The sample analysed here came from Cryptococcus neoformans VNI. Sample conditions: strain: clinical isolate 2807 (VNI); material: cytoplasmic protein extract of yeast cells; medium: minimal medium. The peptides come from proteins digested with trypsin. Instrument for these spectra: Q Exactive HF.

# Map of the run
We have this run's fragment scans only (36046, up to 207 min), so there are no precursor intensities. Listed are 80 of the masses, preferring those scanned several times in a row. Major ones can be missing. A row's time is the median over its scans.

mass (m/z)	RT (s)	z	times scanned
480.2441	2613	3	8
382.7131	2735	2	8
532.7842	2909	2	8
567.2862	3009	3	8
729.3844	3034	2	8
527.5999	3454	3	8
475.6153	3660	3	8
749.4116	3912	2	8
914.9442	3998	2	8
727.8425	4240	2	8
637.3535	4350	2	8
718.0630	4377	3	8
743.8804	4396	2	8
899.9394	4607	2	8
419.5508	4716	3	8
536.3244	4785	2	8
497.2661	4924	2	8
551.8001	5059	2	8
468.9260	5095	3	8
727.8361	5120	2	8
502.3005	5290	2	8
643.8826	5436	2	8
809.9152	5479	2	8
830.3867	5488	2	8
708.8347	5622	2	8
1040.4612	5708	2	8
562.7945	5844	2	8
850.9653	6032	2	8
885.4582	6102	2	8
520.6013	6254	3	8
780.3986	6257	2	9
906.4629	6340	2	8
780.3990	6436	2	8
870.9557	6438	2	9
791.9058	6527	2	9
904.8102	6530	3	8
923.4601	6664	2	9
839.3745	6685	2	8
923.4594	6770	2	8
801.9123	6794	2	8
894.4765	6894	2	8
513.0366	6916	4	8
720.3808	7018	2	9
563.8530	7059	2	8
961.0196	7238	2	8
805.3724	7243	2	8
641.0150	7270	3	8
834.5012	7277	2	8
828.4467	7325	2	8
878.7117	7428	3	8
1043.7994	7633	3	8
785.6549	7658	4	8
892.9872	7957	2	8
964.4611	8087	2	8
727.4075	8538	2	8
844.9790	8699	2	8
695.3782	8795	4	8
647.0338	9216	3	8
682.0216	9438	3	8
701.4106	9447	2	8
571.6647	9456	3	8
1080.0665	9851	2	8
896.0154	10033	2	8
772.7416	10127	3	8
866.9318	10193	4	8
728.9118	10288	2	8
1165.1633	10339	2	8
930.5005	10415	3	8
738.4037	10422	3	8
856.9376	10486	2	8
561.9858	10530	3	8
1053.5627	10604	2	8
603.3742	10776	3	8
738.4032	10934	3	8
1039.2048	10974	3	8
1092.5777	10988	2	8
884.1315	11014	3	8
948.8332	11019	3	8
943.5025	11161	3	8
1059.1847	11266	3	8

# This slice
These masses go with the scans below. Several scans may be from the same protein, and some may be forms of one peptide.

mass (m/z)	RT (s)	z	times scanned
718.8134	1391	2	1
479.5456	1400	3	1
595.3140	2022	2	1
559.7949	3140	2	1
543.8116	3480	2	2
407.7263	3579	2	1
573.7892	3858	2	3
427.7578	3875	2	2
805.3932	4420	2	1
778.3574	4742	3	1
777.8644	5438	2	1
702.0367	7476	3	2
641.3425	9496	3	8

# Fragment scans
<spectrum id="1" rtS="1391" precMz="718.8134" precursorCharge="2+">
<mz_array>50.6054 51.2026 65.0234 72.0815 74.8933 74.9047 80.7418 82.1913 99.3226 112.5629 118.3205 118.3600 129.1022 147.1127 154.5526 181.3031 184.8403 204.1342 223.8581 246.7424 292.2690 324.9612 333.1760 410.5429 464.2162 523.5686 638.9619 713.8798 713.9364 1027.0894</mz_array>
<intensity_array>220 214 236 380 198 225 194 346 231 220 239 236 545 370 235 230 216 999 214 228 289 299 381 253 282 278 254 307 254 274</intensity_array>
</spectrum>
Peak labels: 147.1127 y1, 204.1342 y2, 333.1760 y3, 464.2162 y4, 129.1022 a2, 72.0815 immonium V
Assignment: VGDEEEDKAMEGK
Match confidence: 90%
Source protein: methionine--tRNA ligase (CNAG_01305, J9VK45)

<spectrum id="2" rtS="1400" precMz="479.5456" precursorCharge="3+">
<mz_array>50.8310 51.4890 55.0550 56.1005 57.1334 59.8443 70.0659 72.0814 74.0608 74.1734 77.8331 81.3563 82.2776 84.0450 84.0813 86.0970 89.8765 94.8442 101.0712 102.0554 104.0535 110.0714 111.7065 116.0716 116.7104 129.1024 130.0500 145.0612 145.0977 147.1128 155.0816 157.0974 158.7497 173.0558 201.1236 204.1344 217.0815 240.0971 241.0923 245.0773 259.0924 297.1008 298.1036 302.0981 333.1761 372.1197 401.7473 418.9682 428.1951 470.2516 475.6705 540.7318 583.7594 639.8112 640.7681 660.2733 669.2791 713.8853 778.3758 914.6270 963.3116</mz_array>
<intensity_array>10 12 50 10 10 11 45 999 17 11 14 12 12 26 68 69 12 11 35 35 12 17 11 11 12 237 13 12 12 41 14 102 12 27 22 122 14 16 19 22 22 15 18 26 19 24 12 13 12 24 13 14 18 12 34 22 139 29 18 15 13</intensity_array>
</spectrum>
Same neutral mass as scan 1, in a different charge state and at about the same time. Shared peaks include scan 1's y1, y2 and y3.
Peak labels: 147.1128 y1, 74.0608 y1++, 204.1344 y2, 333.1761 y3, 778.3758 y7, 640.7681 y11++, 669.2791 y12++, 157.0974 b2, 660.2733 y12-H2O++, 129.1024 a2, 145.0612 int(GD-CO), 173.0558 int(GD), 217.0815 int(DE-CO), 245.0773 int(DE), 259.0924 int(EE), 302.0981 int(GDE), 72.0814 immonium V, 84.0450 immonium E-H2O, 84.0813 immonium K-NH3, 102.0554 immonium E, 104.0535 immonium M
Assignment: VGDEEEDKAMEGK
Match confidence: 99%
Source protein: methionine--tRNA ligase (CNAG_01305, J9VK45)

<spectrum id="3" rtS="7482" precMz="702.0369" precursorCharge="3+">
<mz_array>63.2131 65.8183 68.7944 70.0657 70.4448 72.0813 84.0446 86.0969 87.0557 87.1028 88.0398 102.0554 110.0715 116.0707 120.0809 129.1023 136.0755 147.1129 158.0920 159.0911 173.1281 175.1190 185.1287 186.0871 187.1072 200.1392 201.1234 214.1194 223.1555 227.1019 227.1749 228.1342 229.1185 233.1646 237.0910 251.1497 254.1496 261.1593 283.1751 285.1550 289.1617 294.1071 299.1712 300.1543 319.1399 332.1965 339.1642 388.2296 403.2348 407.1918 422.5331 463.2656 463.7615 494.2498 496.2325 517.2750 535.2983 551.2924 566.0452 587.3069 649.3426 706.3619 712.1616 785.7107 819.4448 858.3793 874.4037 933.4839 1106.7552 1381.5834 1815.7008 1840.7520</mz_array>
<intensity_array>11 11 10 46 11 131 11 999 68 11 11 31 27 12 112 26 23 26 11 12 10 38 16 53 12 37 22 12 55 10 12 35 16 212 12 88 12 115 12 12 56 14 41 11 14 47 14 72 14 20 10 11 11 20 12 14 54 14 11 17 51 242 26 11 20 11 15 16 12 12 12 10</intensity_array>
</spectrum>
Peak labels: 175.1190 y1, 289.1617 y2, 388.2296 y3, 535.2983 y4, 649.3426 y5, 706.3619 y6, 819.4448 y7, 933.4839 y8, 261.1593 b2, 332.1965 b3, 403.2348 b4, 517.2750 b5, 874.4037 b8, 158.0920 y1-NH3, 494.2498 y9-NH3++, 233.1646 a2, 185.1287 int(IA), 186.0871 int(AN), 200.1392 int(NL-CO), 214.1194 int(VN), 227.1749 int(LL), 228.1342 int(NL), 285.1550 int(NLG), 299.1712 int(LAN), 319.1399 int(GNF), 72.0813 immonium V, 84.0446 immonium E-H2O, 86.0969 immonium L/I, 87.0557 immonium N, 102.0554 immonium E, 120.0809 immonium F
Assignment: FIAANNNELLANLGNFVNR
Match confidence: 99%
Source protein: methionine--tRNA ligase (CNAG_01305, J9VK45)

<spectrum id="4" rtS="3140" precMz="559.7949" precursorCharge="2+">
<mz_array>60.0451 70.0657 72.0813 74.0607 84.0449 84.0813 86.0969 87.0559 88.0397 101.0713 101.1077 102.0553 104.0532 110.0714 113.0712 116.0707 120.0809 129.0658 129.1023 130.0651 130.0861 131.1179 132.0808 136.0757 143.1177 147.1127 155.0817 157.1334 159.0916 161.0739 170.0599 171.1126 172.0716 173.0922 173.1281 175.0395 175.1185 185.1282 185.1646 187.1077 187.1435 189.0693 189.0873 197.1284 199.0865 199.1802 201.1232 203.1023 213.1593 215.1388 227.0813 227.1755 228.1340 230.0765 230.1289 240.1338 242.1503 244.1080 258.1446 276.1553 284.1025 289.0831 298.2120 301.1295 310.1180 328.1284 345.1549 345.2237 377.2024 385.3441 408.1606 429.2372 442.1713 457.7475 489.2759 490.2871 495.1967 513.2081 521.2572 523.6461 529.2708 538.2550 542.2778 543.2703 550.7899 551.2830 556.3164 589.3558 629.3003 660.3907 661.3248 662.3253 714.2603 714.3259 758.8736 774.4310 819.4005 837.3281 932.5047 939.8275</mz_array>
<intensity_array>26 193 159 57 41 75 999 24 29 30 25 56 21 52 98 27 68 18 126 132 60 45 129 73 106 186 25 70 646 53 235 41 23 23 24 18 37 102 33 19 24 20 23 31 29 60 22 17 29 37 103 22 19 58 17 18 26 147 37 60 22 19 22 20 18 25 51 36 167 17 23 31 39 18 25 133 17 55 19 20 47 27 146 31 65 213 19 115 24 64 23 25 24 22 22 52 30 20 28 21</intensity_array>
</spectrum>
Peak labels: 147.1127 y1, 276.1553 y2, 377.2024 y3, 490.2871 y4, 589.3558 y5, 660.3907 y6, 774.4310 y7, 932.5047 y9, 244.1080 b2, 345.1549 b3, 629.3003 b6, 129.1023 y1-H2O, 130.0861 y1-NH3, 258.1446 y2-H2O, 429.2372 y8-H2O++, 457.7475 y9-H2O++, 442.1713 b4-NH3, 513.2081 b5-NH3, 550.7899 parent-H2O++, 551.2830 parent-NH3++, 143.1177 int(AV-CO), 171.1126 int(AV), 185.1646 int(VI-CO), 187.1435 int(IT-CO), 197.1284 int(IT-H2O), 213.1593 int(VI), 215.1388 int(IT), 72.0813 immonium V, 74.0607 immonium T, 84.0449 immonium E-H2O, 84.0813 immonium K-NH3, 86.0969 immonium L/I, 87.0559 immonium N, 101.1077 immonium K, 102.0553 immonium E, 159.0916 immonium W
Assignment: WGTNAVITEK
Match confidence: 99%
Source protein: methionine--tRNA ligase (CNAG_01305, J9VK45)

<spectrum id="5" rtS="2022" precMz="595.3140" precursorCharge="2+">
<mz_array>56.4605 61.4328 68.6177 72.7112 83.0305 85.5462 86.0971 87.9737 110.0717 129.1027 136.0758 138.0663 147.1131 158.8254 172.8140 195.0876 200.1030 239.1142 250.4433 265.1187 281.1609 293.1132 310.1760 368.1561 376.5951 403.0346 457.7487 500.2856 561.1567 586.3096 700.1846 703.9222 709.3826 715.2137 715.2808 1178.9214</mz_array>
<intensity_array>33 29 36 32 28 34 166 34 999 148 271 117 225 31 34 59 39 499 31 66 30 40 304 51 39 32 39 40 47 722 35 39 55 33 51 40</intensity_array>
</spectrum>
Peak labels: 147.1131 y1, 310.1760 y2, 709.3826 y6, 239.1142 b2, 368.1561 b3, 129.1027 y1-H2O, 586.3096 parent-H2O++, 86.0971 immonium L/I, 110.0717 immonium H, 136.0758 immonium Y
Assignment: HTEITQGIYK
Match confidence: 99%
Source protein: methionine--tRNA ligase (CNAG_01305, J9VK45)

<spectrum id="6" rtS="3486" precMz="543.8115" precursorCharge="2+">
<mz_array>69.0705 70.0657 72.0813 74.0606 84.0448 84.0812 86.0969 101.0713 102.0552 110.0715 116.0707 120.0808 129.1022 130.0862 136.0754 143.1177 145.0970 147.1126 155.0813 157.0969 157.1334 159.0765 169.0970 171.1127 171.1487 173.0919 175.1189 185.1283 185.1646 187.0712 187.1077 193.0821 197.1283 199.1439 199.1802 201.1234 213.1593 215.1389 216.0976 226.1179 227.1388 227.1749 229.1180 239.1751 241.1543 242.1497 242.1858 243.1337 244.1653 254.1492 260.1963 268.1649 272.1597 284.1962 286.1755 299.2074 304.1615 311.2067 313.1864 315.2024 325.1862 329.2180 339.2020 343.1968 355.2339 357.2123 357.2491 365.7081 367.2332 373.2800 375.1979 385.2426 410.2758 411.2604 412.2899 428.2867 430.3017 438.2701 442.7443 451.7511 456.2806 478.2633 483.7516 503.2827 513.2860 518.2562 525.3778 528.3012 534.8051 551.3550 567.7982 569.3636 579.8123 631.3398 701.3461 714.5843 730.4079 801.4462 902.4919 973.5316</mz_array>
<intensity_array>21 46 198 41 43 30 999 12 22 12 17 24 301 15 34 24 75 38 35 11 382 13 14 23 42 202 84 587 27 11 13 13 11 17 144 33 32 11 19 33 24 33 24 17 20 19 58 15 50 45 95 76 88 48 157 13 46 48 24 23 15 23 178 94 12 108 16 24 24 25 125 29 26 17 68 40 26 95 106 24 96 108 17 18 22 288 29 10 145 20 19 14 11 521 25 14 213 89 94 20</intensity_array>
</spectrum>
Peak labels: -
Assignment: no confident match

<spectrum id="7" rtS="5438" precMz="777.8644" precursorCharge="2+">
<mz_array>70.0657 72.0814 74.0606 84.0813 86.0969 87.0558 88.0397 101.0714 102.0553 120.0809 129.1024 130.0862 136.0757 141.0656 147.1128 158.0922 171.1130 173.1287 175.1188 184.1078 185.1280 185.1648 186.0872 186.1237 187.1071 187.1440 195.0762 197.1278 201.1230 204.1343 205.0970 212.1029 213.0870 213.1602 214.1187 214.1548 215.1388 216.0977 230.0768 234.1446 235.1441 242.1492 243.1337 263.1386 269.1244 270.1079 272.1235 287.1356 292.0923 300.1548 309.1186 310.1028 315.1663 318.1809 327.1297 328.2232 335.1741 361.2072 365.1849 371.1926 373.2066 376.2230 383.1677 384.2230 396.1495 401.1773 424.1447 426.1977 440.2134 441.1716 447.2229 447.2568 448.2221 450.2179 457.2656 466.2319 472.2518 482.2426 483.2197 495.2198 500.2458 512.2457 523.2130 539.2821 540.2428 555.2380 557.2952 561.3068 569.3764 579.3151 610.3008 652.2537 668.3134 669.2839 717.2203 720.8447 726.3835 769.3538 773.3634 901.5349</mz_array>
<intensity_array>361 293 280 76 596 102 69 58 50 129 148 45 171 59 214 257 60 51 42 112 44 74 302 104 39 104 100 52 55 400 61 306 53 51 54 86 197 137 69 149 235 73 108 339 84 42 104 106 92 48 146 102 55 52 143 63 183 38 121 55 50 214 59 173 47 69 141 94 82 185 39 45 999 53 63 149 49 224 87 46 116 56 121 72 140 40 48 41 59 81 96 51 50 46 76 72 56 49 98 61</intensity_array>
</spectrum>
Peak labels: 147.1128 y1, 204.1343 y2, 335.1741 y3, 482.2426 y4, 610.3008 y5, 773.3634 y6, 720.8447 y12++, 212.1029 b2, 327.1297 b3, 441.1716 b4, 540.2428 b5, 669.2839 b6, 129.1024 y1-H2O, 130.0862 y1-NH3, 186.1237 y2-H2O, 187.1071 y2-NH3, 195.0762 b2-NH3, 309.1186 b3-H2O, 310.1028 b3-NH3, 424.1447 b4-NH3, 523.2130 b5-NH3, 652.2537 b6-NH3, 87.0558 a1, 184.1078 a2, 512.2457 a5, 769.3538 parent-NH3++, 426.1977 int(PDNV), 555.2380 int(PDNVE), 70.0657 immonium P, 72.0814 immonium V, 84.0813 immonium K-NH3, 86.0969 immonium L/I, 88.0397 immonium D, 101.0714 immonium Q, 102.0553 immonium E, 120.0809 immonium F, 136.0757 immonium Y
Assignment: NPDNVELYQFMGK
Match confidence: 99%
Source protein: methionine--tRNA ligase (CNAG_01305, J9VK45)
Probably mixed in: NATNVEQAFLTMSK (2+), giving 186.0872 b2, 234.1446 y2, 287.1356 b3, 365.1849 y3, 401.1773 b4, 466.2319 y4, 500.2458 b5, 579.3151 y5, 726.3835 y6

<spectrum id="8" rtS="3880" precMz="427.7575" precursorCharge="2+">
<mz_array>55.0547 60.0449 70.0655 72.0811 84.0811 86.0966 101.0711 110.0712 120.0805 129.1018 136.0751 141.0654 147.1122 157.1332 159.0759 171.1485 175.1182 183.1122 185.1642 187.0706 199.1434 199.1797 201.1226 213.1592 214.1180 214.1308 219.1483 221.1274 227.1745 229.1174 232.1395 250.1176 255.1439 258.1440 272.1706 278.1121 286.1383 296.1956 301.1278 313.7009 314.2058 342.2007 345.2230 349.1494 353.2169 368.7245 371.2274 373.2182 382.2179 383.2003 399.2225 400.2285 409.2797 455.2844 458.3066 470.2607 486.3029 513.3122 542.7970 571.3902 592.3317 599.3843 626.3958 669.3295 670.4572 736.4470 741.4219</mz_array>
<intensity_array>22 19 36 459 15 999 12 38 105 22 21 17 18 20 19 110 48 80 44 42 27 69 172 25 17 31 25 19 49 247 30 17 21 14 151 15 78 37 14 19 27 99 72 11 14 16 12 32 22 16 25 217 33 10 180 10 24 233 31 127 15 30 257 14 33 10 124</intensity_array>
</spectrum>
Peak labels: 175.1182 y1, 272.1706 y2, 400.2285 y3, 513.3122 y4, 626.3958 y5, 313.7009 y5++, 741.4219 y6, 229.1174 b2, 342.2007 b3, 455.2844 b4, 255.1439 y2-NH3, 382.2179 y3-H2O, 383.2003 y3-NH3, 201.1226 a2, 314.2058 a3, 199.1797 int(LL-CO), 227.1745 int(LL), 470.2607 int(DLLQ), 70.0655 immonium P, 86.0966 immonium L/I, 101.0711 immonium Q
Assignment: LDLLQPR
Match confidence: 99%
Source protein: methionine--tRNA ligase (CNAG_01305, J9VK45)

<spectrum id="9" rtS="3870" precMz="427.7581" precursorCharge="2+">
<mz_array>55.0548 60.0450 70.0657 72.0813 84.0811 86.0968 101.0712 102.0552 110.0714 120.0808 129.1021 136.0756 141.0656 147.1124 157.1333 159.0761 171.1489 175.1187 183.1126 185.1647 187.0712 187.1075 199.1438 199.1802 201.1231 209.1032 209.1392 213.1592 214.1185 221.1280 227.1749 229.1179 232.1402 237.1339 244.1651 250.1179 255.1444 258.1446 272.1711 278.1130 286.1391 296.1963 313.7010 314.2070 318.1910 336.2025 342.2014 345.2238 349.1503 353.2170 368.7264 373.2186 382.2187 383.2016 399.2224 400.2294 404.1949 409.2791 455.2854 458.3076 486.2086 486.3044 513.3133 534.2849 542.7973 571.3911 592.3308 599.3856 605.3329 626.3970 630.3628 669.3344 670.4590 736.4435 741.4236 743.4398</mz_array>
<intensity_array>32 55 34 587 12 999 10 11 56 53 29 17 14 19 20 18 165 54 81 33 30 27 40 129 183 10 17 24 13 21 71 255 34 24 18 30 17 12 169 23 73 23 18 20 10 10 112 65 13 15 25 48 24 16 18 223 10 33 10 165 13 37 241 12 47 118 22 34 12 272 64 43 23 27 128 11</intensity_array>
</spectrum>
The same precursor as scan 8 and at about the same time. The peaks in common include scan 8's b4, y1, y2, y3, y4, y5, y5++ and y6.
Peak labels: 175.1187 y1, 272.1711 y2, 400.2294 y3, 513.3133 y4, 626.3970 y5, 313.7010 y5++, 741.4236 y6, 229.1179 b2, 342.2014 b3, 455.2854 b4, 255.1444 y2-NH3, 382.2187 y3-H2O, 383.2016 y3-NH3, 201.1231 a2, 314.2070 a3, 199.1802 int(LL-CO), 227.1749 int(LL), 70.0657 immonium P, 86.0968 immonium L/I, 101.0712 immonium Q
Assignment: LDLLQPR
Match confidence: 99%
Source protein: methionine--tRNA ligase (CNAG_01305, J9VK45)
Probably mixed in: VVNYAHLLPTR (3+), giving 199.1438 b2, 373.2186 y3, 486.3044 y4, 599.3856 y5, 736.4435 y6

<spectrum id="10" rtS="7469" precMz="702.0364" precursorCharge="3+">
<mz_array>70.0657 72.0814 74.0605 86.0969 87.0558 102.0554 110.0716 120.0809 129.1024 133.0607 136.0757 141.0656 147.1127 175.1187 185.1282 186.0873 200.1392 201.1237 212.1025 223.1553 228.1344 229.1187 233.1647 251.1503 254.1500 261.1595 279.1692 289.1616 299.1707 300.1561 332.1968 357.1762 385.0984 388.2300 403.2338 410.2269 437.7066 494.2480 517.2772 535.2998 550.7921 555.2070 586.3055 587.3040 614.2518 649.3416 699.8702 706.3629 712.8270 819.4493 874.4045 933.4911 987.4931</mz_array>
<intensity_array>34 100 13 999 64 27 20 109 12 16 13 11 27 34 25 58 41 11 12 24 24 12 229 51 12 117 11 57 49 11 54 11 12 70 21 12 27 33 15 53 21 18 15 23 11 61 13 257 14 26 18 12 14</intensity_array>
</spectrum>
The same precursor as scan 3 and at about the same time. The peaks in common include scan 3's y1, y2, y3, y4, y5, y6, y7 and y8.
Peak labels: 175.1187 y1, 289.1616 y2, 388.2300 y3, 535.2998 y4, 649.3416 y5, 706.3629 y6, 819.4493 y7, 410.2269 y7++, 933.4911 y8, 261.1595 b2, 332.1968 b3, 403.2338 b4, 517.2772 b5, 874.4045 b8, 987.4931 b9, 550.7921 y10-NH3++, 233.1647 a2, 185.1282 int(IA), 186.0873 int(AN), 200.1392 int(NL-CO), 228.1344 int(NL), 299.1707 int(LAN), 357.1762 int(NEL), 72.0814 immonium V, 86.0969 immonium L/I, 87.0558 immonium N, 102.0554 immonium E, 120.0809 immonium F
Assignment: FIAANNNELLANLGNFVNR
Match confidence: 99%
Source protein: methionine--tRNA ligase (CNAG_01305, J9VK45)

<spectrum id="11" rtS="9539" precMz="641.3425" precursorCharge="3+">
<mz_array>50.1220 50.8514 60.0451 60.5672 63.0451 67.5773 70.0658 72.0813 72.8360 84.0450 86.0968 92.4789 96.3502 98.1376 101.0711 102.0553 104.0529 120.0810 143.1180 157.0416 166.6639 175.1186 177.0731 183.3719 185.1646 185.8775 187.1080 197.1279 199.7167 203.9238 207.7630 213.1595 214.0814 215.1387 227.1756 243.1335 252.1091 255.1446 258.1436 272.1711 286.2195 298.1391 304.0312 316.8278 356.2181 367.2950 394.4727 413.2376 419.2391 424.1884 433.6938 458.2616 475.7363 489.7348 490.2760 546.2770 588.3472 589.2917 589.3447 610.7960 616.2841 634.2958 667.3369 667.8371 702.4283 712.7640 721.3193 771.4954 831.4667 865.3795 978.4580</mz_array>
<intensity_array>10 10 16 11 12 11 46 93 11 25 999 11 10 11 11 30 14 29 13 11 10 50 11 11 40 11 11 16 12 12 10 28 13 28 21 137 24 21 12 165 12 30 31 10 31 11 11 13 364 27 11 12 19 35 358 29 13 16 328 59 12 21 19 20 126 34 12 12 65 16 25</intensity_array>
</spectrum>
Peak labels: -
Assignment: unidentified

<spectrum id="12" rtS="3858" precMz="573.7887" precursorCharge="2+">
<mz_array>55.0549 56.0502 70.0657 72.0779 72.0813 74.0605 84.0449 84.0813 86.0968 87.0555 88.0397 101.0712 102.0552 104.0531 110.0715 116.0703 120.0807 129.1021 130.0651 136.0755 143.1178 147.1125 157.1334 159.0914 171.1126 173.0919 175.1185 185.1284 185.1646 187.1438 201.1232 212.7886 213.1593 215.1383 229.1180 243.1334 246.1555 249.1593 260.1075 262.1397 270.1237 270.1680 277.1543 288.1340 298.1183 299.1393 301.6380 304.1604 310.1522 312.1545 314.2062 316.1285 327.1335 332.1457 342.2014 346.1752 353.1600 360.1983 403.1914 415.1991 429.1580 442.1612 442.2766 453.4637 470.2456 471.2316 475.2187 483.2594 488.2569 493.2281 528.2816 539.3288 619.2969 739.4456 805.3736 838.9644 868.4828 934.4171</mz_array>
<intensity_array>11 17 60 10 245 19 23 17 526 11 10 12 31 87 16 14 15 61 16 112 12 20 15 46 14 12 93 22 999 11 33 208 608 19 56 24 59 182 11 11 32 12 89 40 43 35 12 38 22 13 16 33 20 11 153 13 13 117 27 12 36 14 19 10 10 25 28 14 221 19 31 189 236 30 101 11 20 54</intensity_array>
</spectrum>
Peak labels: 175.1185 y1, 246.1555 y2, 360.1983 y3, 488.2569 y4, 619.2969 y5, 310.1522 y5++, 805.3736 y6, 403.1914 y6++, 934.4171 y7, 213.1593 b2, 342.2014 b3, 528.2816 b4, 470.2456 y4-H2O, 471.2316 y4-NH3, 301.6380 y5-NH3++, 185.1646 a2, 314.2062 a3, 201.1232 int(VE-CO), 229.1180 int(VE), 260.1075 int(MQ), 288.1340 int(EW-CO), 298.1183 int(EW-H2O), 316.1285 int(EW), 415.1991 int(VEW), 72.0813 immonium V, 84.0449 immonium E-H2O, 86.0968 immonium L/I, 87.0555 immonium N, 101.0712 immonium Q, 102.0552 immonium E, 104.0531 immonium M, 159.0914 immonium W
Assignment: LVEWMQNAR
Match confidence: 99%
Source protein: methionine--tRNA ligase (CNAG_01305, J9VK45)

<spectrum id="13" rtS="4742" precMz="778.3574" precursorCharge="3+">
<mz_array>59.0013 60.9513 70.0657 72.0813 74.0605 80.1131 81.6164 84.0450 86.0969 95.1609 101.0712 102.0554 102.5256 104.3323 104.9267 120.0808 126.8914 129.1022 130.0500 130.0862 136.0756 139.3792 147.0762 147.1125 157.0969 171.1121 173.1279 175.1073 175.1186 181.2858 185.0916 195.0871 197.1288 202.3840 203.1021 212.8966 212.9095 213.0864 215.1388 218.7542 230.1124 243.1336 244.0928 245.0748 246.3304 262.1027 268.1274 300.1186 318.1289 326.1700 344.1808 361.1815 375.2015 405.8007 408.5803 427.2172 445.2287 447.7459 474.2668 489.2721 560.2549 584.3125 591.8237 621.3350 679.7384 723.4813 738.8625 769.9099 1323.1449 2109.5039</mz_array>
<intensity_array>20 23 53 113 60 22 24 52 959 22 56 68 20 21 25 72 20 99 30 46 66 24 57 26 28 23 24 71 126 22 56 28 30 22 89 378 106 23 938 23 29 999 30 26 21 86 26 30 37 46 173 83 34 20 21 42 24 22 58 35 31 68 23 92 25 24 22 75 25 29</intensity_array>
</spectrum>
Peak labels: 175.1186 y1, 361.1815 y3, 474.2668 y4, 621.3350 y5, 489.2721 y8++, 243.1336 b2, 344.1808 b3, 445.2287 b4, 560.2549 b5, 326.1700 b3-H2O, 427.2172 b4-H2O, 215.1388 a2, 175.1073 int(TT-CO), 185.0916 int(TT-H2O), 203.1021 int(TT), 230.1124 int(QT), 244.0928 int(DQ), 245.0748 int(ED), 300.1186 int(TTD-H2O), 318.1289 int(TTD), 74.0605 immonium T, 84.0450 immonium E-H2O, 86.0969 immonium L/I, 101.0712 immonium Q, 102.0554 immonium E, 120.0808 immonium F, 136.0756 immonium Y
Assignment: LETTDQTYC[Carbamidomethyl]EDDKLFLADR
Match confidence: 99%
Source protein: methionine--tRNA ligase (CNAG_01305, J9VK45)

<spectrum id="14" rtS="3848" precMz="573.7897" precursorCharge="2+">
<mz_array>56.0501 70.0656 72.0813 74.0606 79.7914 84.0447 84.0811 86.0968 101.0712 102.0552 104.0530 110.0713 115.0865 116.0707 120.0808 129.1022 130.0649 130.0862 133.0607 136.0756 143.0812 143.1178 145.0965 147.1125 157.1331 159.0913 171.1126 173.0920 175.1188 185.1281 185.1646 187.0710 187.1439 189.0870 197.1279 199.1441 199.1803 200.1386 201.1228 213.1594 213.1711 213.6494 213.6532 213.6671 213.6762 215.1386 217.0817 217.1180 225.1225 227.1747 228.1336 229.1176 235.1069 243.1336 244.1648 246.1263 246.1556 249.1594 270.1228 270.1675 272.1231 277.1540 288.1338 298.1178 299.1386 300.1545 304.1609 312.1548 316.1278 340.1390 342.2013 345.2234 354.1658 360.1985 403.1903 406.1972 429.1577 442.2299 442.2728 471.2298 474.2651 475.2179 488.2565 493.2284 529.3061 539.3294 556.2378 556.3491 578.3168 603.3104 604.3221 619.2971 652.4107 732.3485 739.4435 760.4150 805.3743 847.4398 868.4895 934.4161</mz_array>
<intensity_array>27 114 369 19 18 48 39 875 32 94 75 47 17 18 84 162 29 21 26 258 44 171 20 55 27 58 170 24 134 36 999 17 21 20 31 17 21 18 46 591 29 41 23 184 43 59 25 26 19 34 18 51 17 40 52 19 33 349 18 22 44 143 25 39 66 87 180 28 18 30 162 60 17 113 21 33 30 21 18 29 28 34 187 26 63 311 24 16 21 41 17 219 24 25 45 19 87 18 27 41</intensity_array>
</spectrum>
Same precursor as scan 12 and at about the same time. Recurring here: scan 12's y1, y2, y3, y4, y5, y6, y6++ and y7.
Peak labels: 175.1188 y1, 246.1556 y2, 360.1985 y3, 488.2565 y4, 619.2971 y5, 805.3743 y6, 403.1903 y6++, 934.4161 y7, 213.1594 b2, 342.2013 b3, 471.2298 y4-NH3, 185.1646 a2, 201.1228 int(VE-CO), 229.1176 int(VE), 288.1338 int(EW-CO), 298.1178 int(EW-H2O), 316.1278 int(EW), 72.0813 immonium V, 84.0447 immonium E-H2O, 86.0968 immonium L/I, 101.0712 immonium Q, 102.0552 immonium E, 104.0530 immonium M, 159.0913 immonium W
Assignment: LVEWMQNAR
Match confidence: 99%
Source protein: methionine--tRNA ligase (CNAG_01305, J9VK45)

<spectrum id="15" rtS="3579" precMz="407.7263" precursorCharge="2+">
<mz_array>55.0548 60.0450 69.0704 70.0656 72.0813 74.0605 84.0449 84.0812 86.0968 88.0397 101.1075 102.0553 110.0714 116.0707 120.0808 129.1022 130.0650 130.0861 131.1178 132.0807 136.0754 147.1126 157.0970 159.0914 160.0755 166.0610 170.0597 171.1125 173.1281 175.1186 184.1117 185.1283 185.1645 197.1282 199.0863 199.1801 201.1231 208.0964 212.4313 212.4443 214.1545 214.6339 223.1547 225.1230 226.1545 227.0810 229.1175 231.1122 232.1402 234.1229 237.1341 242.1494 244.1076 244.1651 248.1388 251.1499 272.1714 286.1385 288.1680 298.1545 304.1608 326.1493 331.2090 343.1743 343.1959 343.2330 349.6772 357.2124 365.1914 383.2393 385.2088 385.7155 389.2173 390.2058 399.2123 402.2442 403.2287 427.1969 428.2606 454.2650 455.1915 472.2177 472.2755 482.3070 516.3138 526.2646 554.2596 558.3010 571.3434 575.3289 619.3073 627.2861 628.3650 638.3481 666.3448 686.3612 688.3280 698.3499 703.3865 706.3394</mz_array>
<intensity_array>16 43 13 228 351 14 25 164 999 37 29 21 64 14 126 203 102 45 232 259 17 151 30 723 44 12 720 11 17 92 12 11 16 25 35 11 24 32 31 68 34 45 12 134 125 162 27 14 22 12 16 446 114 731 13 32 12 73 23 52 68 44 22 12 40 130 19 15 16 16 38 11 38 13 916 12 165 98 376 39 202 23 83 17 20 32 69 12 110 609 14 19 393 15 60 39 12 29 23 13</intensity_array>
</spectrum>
Peak labels: 147.1126 y1, 244.1651 y2, 343.2330 y3, 472.2755 y4, 571.3434 y5, 628.3650 y6, 244.1076 b2, 343.1743 b3, 472.2177 b4, 129.1022 y1-H2O, 130.0861 y1-NH3, 226.1545 y2-H2O, 454.2650 y4-H2O, 399.2123 parent-NH3++, 286.1385 int(GVE), 385.2088 int(GVEV), 70.0656 immonium P, 72.0813 immonium V, 84.0449 immonium E-H2O, 84.0812 immonium K-NH3, 101.1075 immonium K, 102.0553 immonium E, 159.0914 immonium W
Assignment: WGVEVPK
Match confidence: 99%
Source protein: methionine--tRNA ligase (CNAG_01305, J9VK45)

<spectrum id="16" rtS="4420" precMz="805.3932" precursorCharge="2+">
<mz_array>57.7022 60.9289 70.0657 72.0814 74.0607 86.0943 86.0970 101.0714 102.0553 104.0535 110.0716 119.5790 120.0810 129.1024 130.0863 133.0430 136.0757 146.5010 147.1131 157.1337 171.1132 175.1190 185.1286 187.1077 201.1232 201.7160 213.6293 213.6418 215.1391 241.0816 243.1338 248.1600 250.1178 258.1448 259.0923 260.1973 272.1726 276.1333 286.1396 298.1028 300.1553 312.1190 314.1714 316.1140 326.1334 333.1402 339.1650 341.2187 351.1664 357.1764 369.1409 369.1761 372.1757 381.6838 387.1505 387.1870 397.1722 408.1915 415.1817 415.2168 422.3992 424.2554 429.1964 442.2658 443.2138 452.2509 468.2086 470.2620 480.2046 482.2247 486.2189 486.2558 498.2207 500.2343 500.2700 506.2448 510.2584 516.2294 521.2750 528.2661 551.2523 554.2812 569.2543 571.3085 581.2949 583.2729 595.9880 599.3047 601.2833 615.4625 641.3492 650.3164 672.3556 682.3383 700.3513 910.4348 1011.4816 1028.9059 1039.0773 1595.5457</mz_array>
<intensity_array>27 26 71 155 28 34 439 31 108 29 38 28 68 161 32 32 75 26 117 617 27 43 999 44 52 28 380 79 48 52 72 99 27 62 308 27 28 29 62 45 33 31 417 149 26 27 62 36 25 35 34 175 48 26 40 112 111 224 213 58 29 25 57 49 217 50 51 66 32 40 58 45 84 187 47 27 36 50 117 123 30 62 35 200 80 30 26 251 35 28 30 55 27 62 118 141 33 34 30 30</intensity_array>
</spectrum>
Peak labels: 147.1131 y1, 248.1600 y2, 408.1915 y3, 521.2750 y4, 650.3164 y5, 910.4348 y7, 1011.4816 y8, 506.2448 y8++, 185.1286 b2, 314.1714 b3, 443.2138 b4, 500.2343 b5, 599.3047 b6, 700.3513 b7, 129.1024 y1-H2O, 130.0863 y1-NH3, 482.2247 b5-H2O, 581.2949 b6-H2O, 682.3383 b7-H2O, 157.1337 a2, 415.2168 a4, 571.3085 a6, 672.3556 a7, 201.1232 int(VT), 215.1391 int(LE-CO), 241.0816 int(EE-H2O), 243.1338 int(LE), 258.1448 int(GVT), 259.0923 int(EE), 286.1396 int(EGV), 298.1028 int(EEG-H2O), 316.1140 int(EEG), 372.1757 int(LEE), 387.1870 int(EGVT), 415.1817 int(EEGV), 429.1964 int(LEEG), 70.0657 immonium P, 72.0814 immonium V, 74.0607 immonium T, 86.0970 immonium L/I, 102.0553 immonium E, 133.0430 immonium C(cam), 136.0757 immonium Y
Assignment: ALEEGVTPYELC[Carbamidomethyl]TK
Match confidence: 99%
Source protein: methionine--tRNA ligase (CNAG_01305, J9VK45)

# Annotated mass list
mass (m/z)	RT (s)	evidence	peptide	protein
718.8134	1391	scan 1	VGDEEEDKAMEGK	methionine--tRNA ligase (J9VK45)
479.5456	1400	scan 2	VGDEEEDKAMEGK	methionine--tRNA ligase (J9VK45)
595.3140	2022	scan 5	HTEITQGIYK	methionine--tRNA ligase (J9VK45)
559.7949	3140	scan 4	WGTNAVITEK	methionine--tRNA ligase (J9VK45)
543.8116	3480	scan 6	unassigned	-
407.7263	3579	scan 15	WGVEVPK	methionine--tRNA ligase (J9VK45)
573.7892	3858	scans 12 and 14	LVEWMQNAR	methionine--tRNA ligase (J9VK45)
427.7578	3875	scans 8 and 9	LDLLQPR	methionine--tRNA ligase (J9VK45)
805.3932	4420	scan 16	ALEEGVTPYELC[Carbamidomethyl]TK	methionine--tRNA ligase (J9VK45)
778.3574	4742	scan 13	LETTDQTYC[Carbamidomethyl]EDDKLFLADR	methionine--tRNA ligase (J9VK45)
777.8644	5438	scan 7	NPDNVELYQFMGK	methionine--tRNA ligase (J9VK45)
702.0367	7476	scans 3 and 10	FIAANNNELLANLGNFVNR	methionine--tRNA ligase (J9VK45)
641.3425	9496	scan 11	unassigned	-

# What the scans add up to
- Scans 1, 2, 3, 4, 5, 7, 8, 9, 10, 12, 13, 14, 15 and 16: 10 peptides of methionine--tRNA ligase (CNAG_01305, J9VK45). These scans cover residues 89-102, 129-138, 148-166, 223-238, 243-252, 276-295, 324-336 and 420-438 of its 724 residues.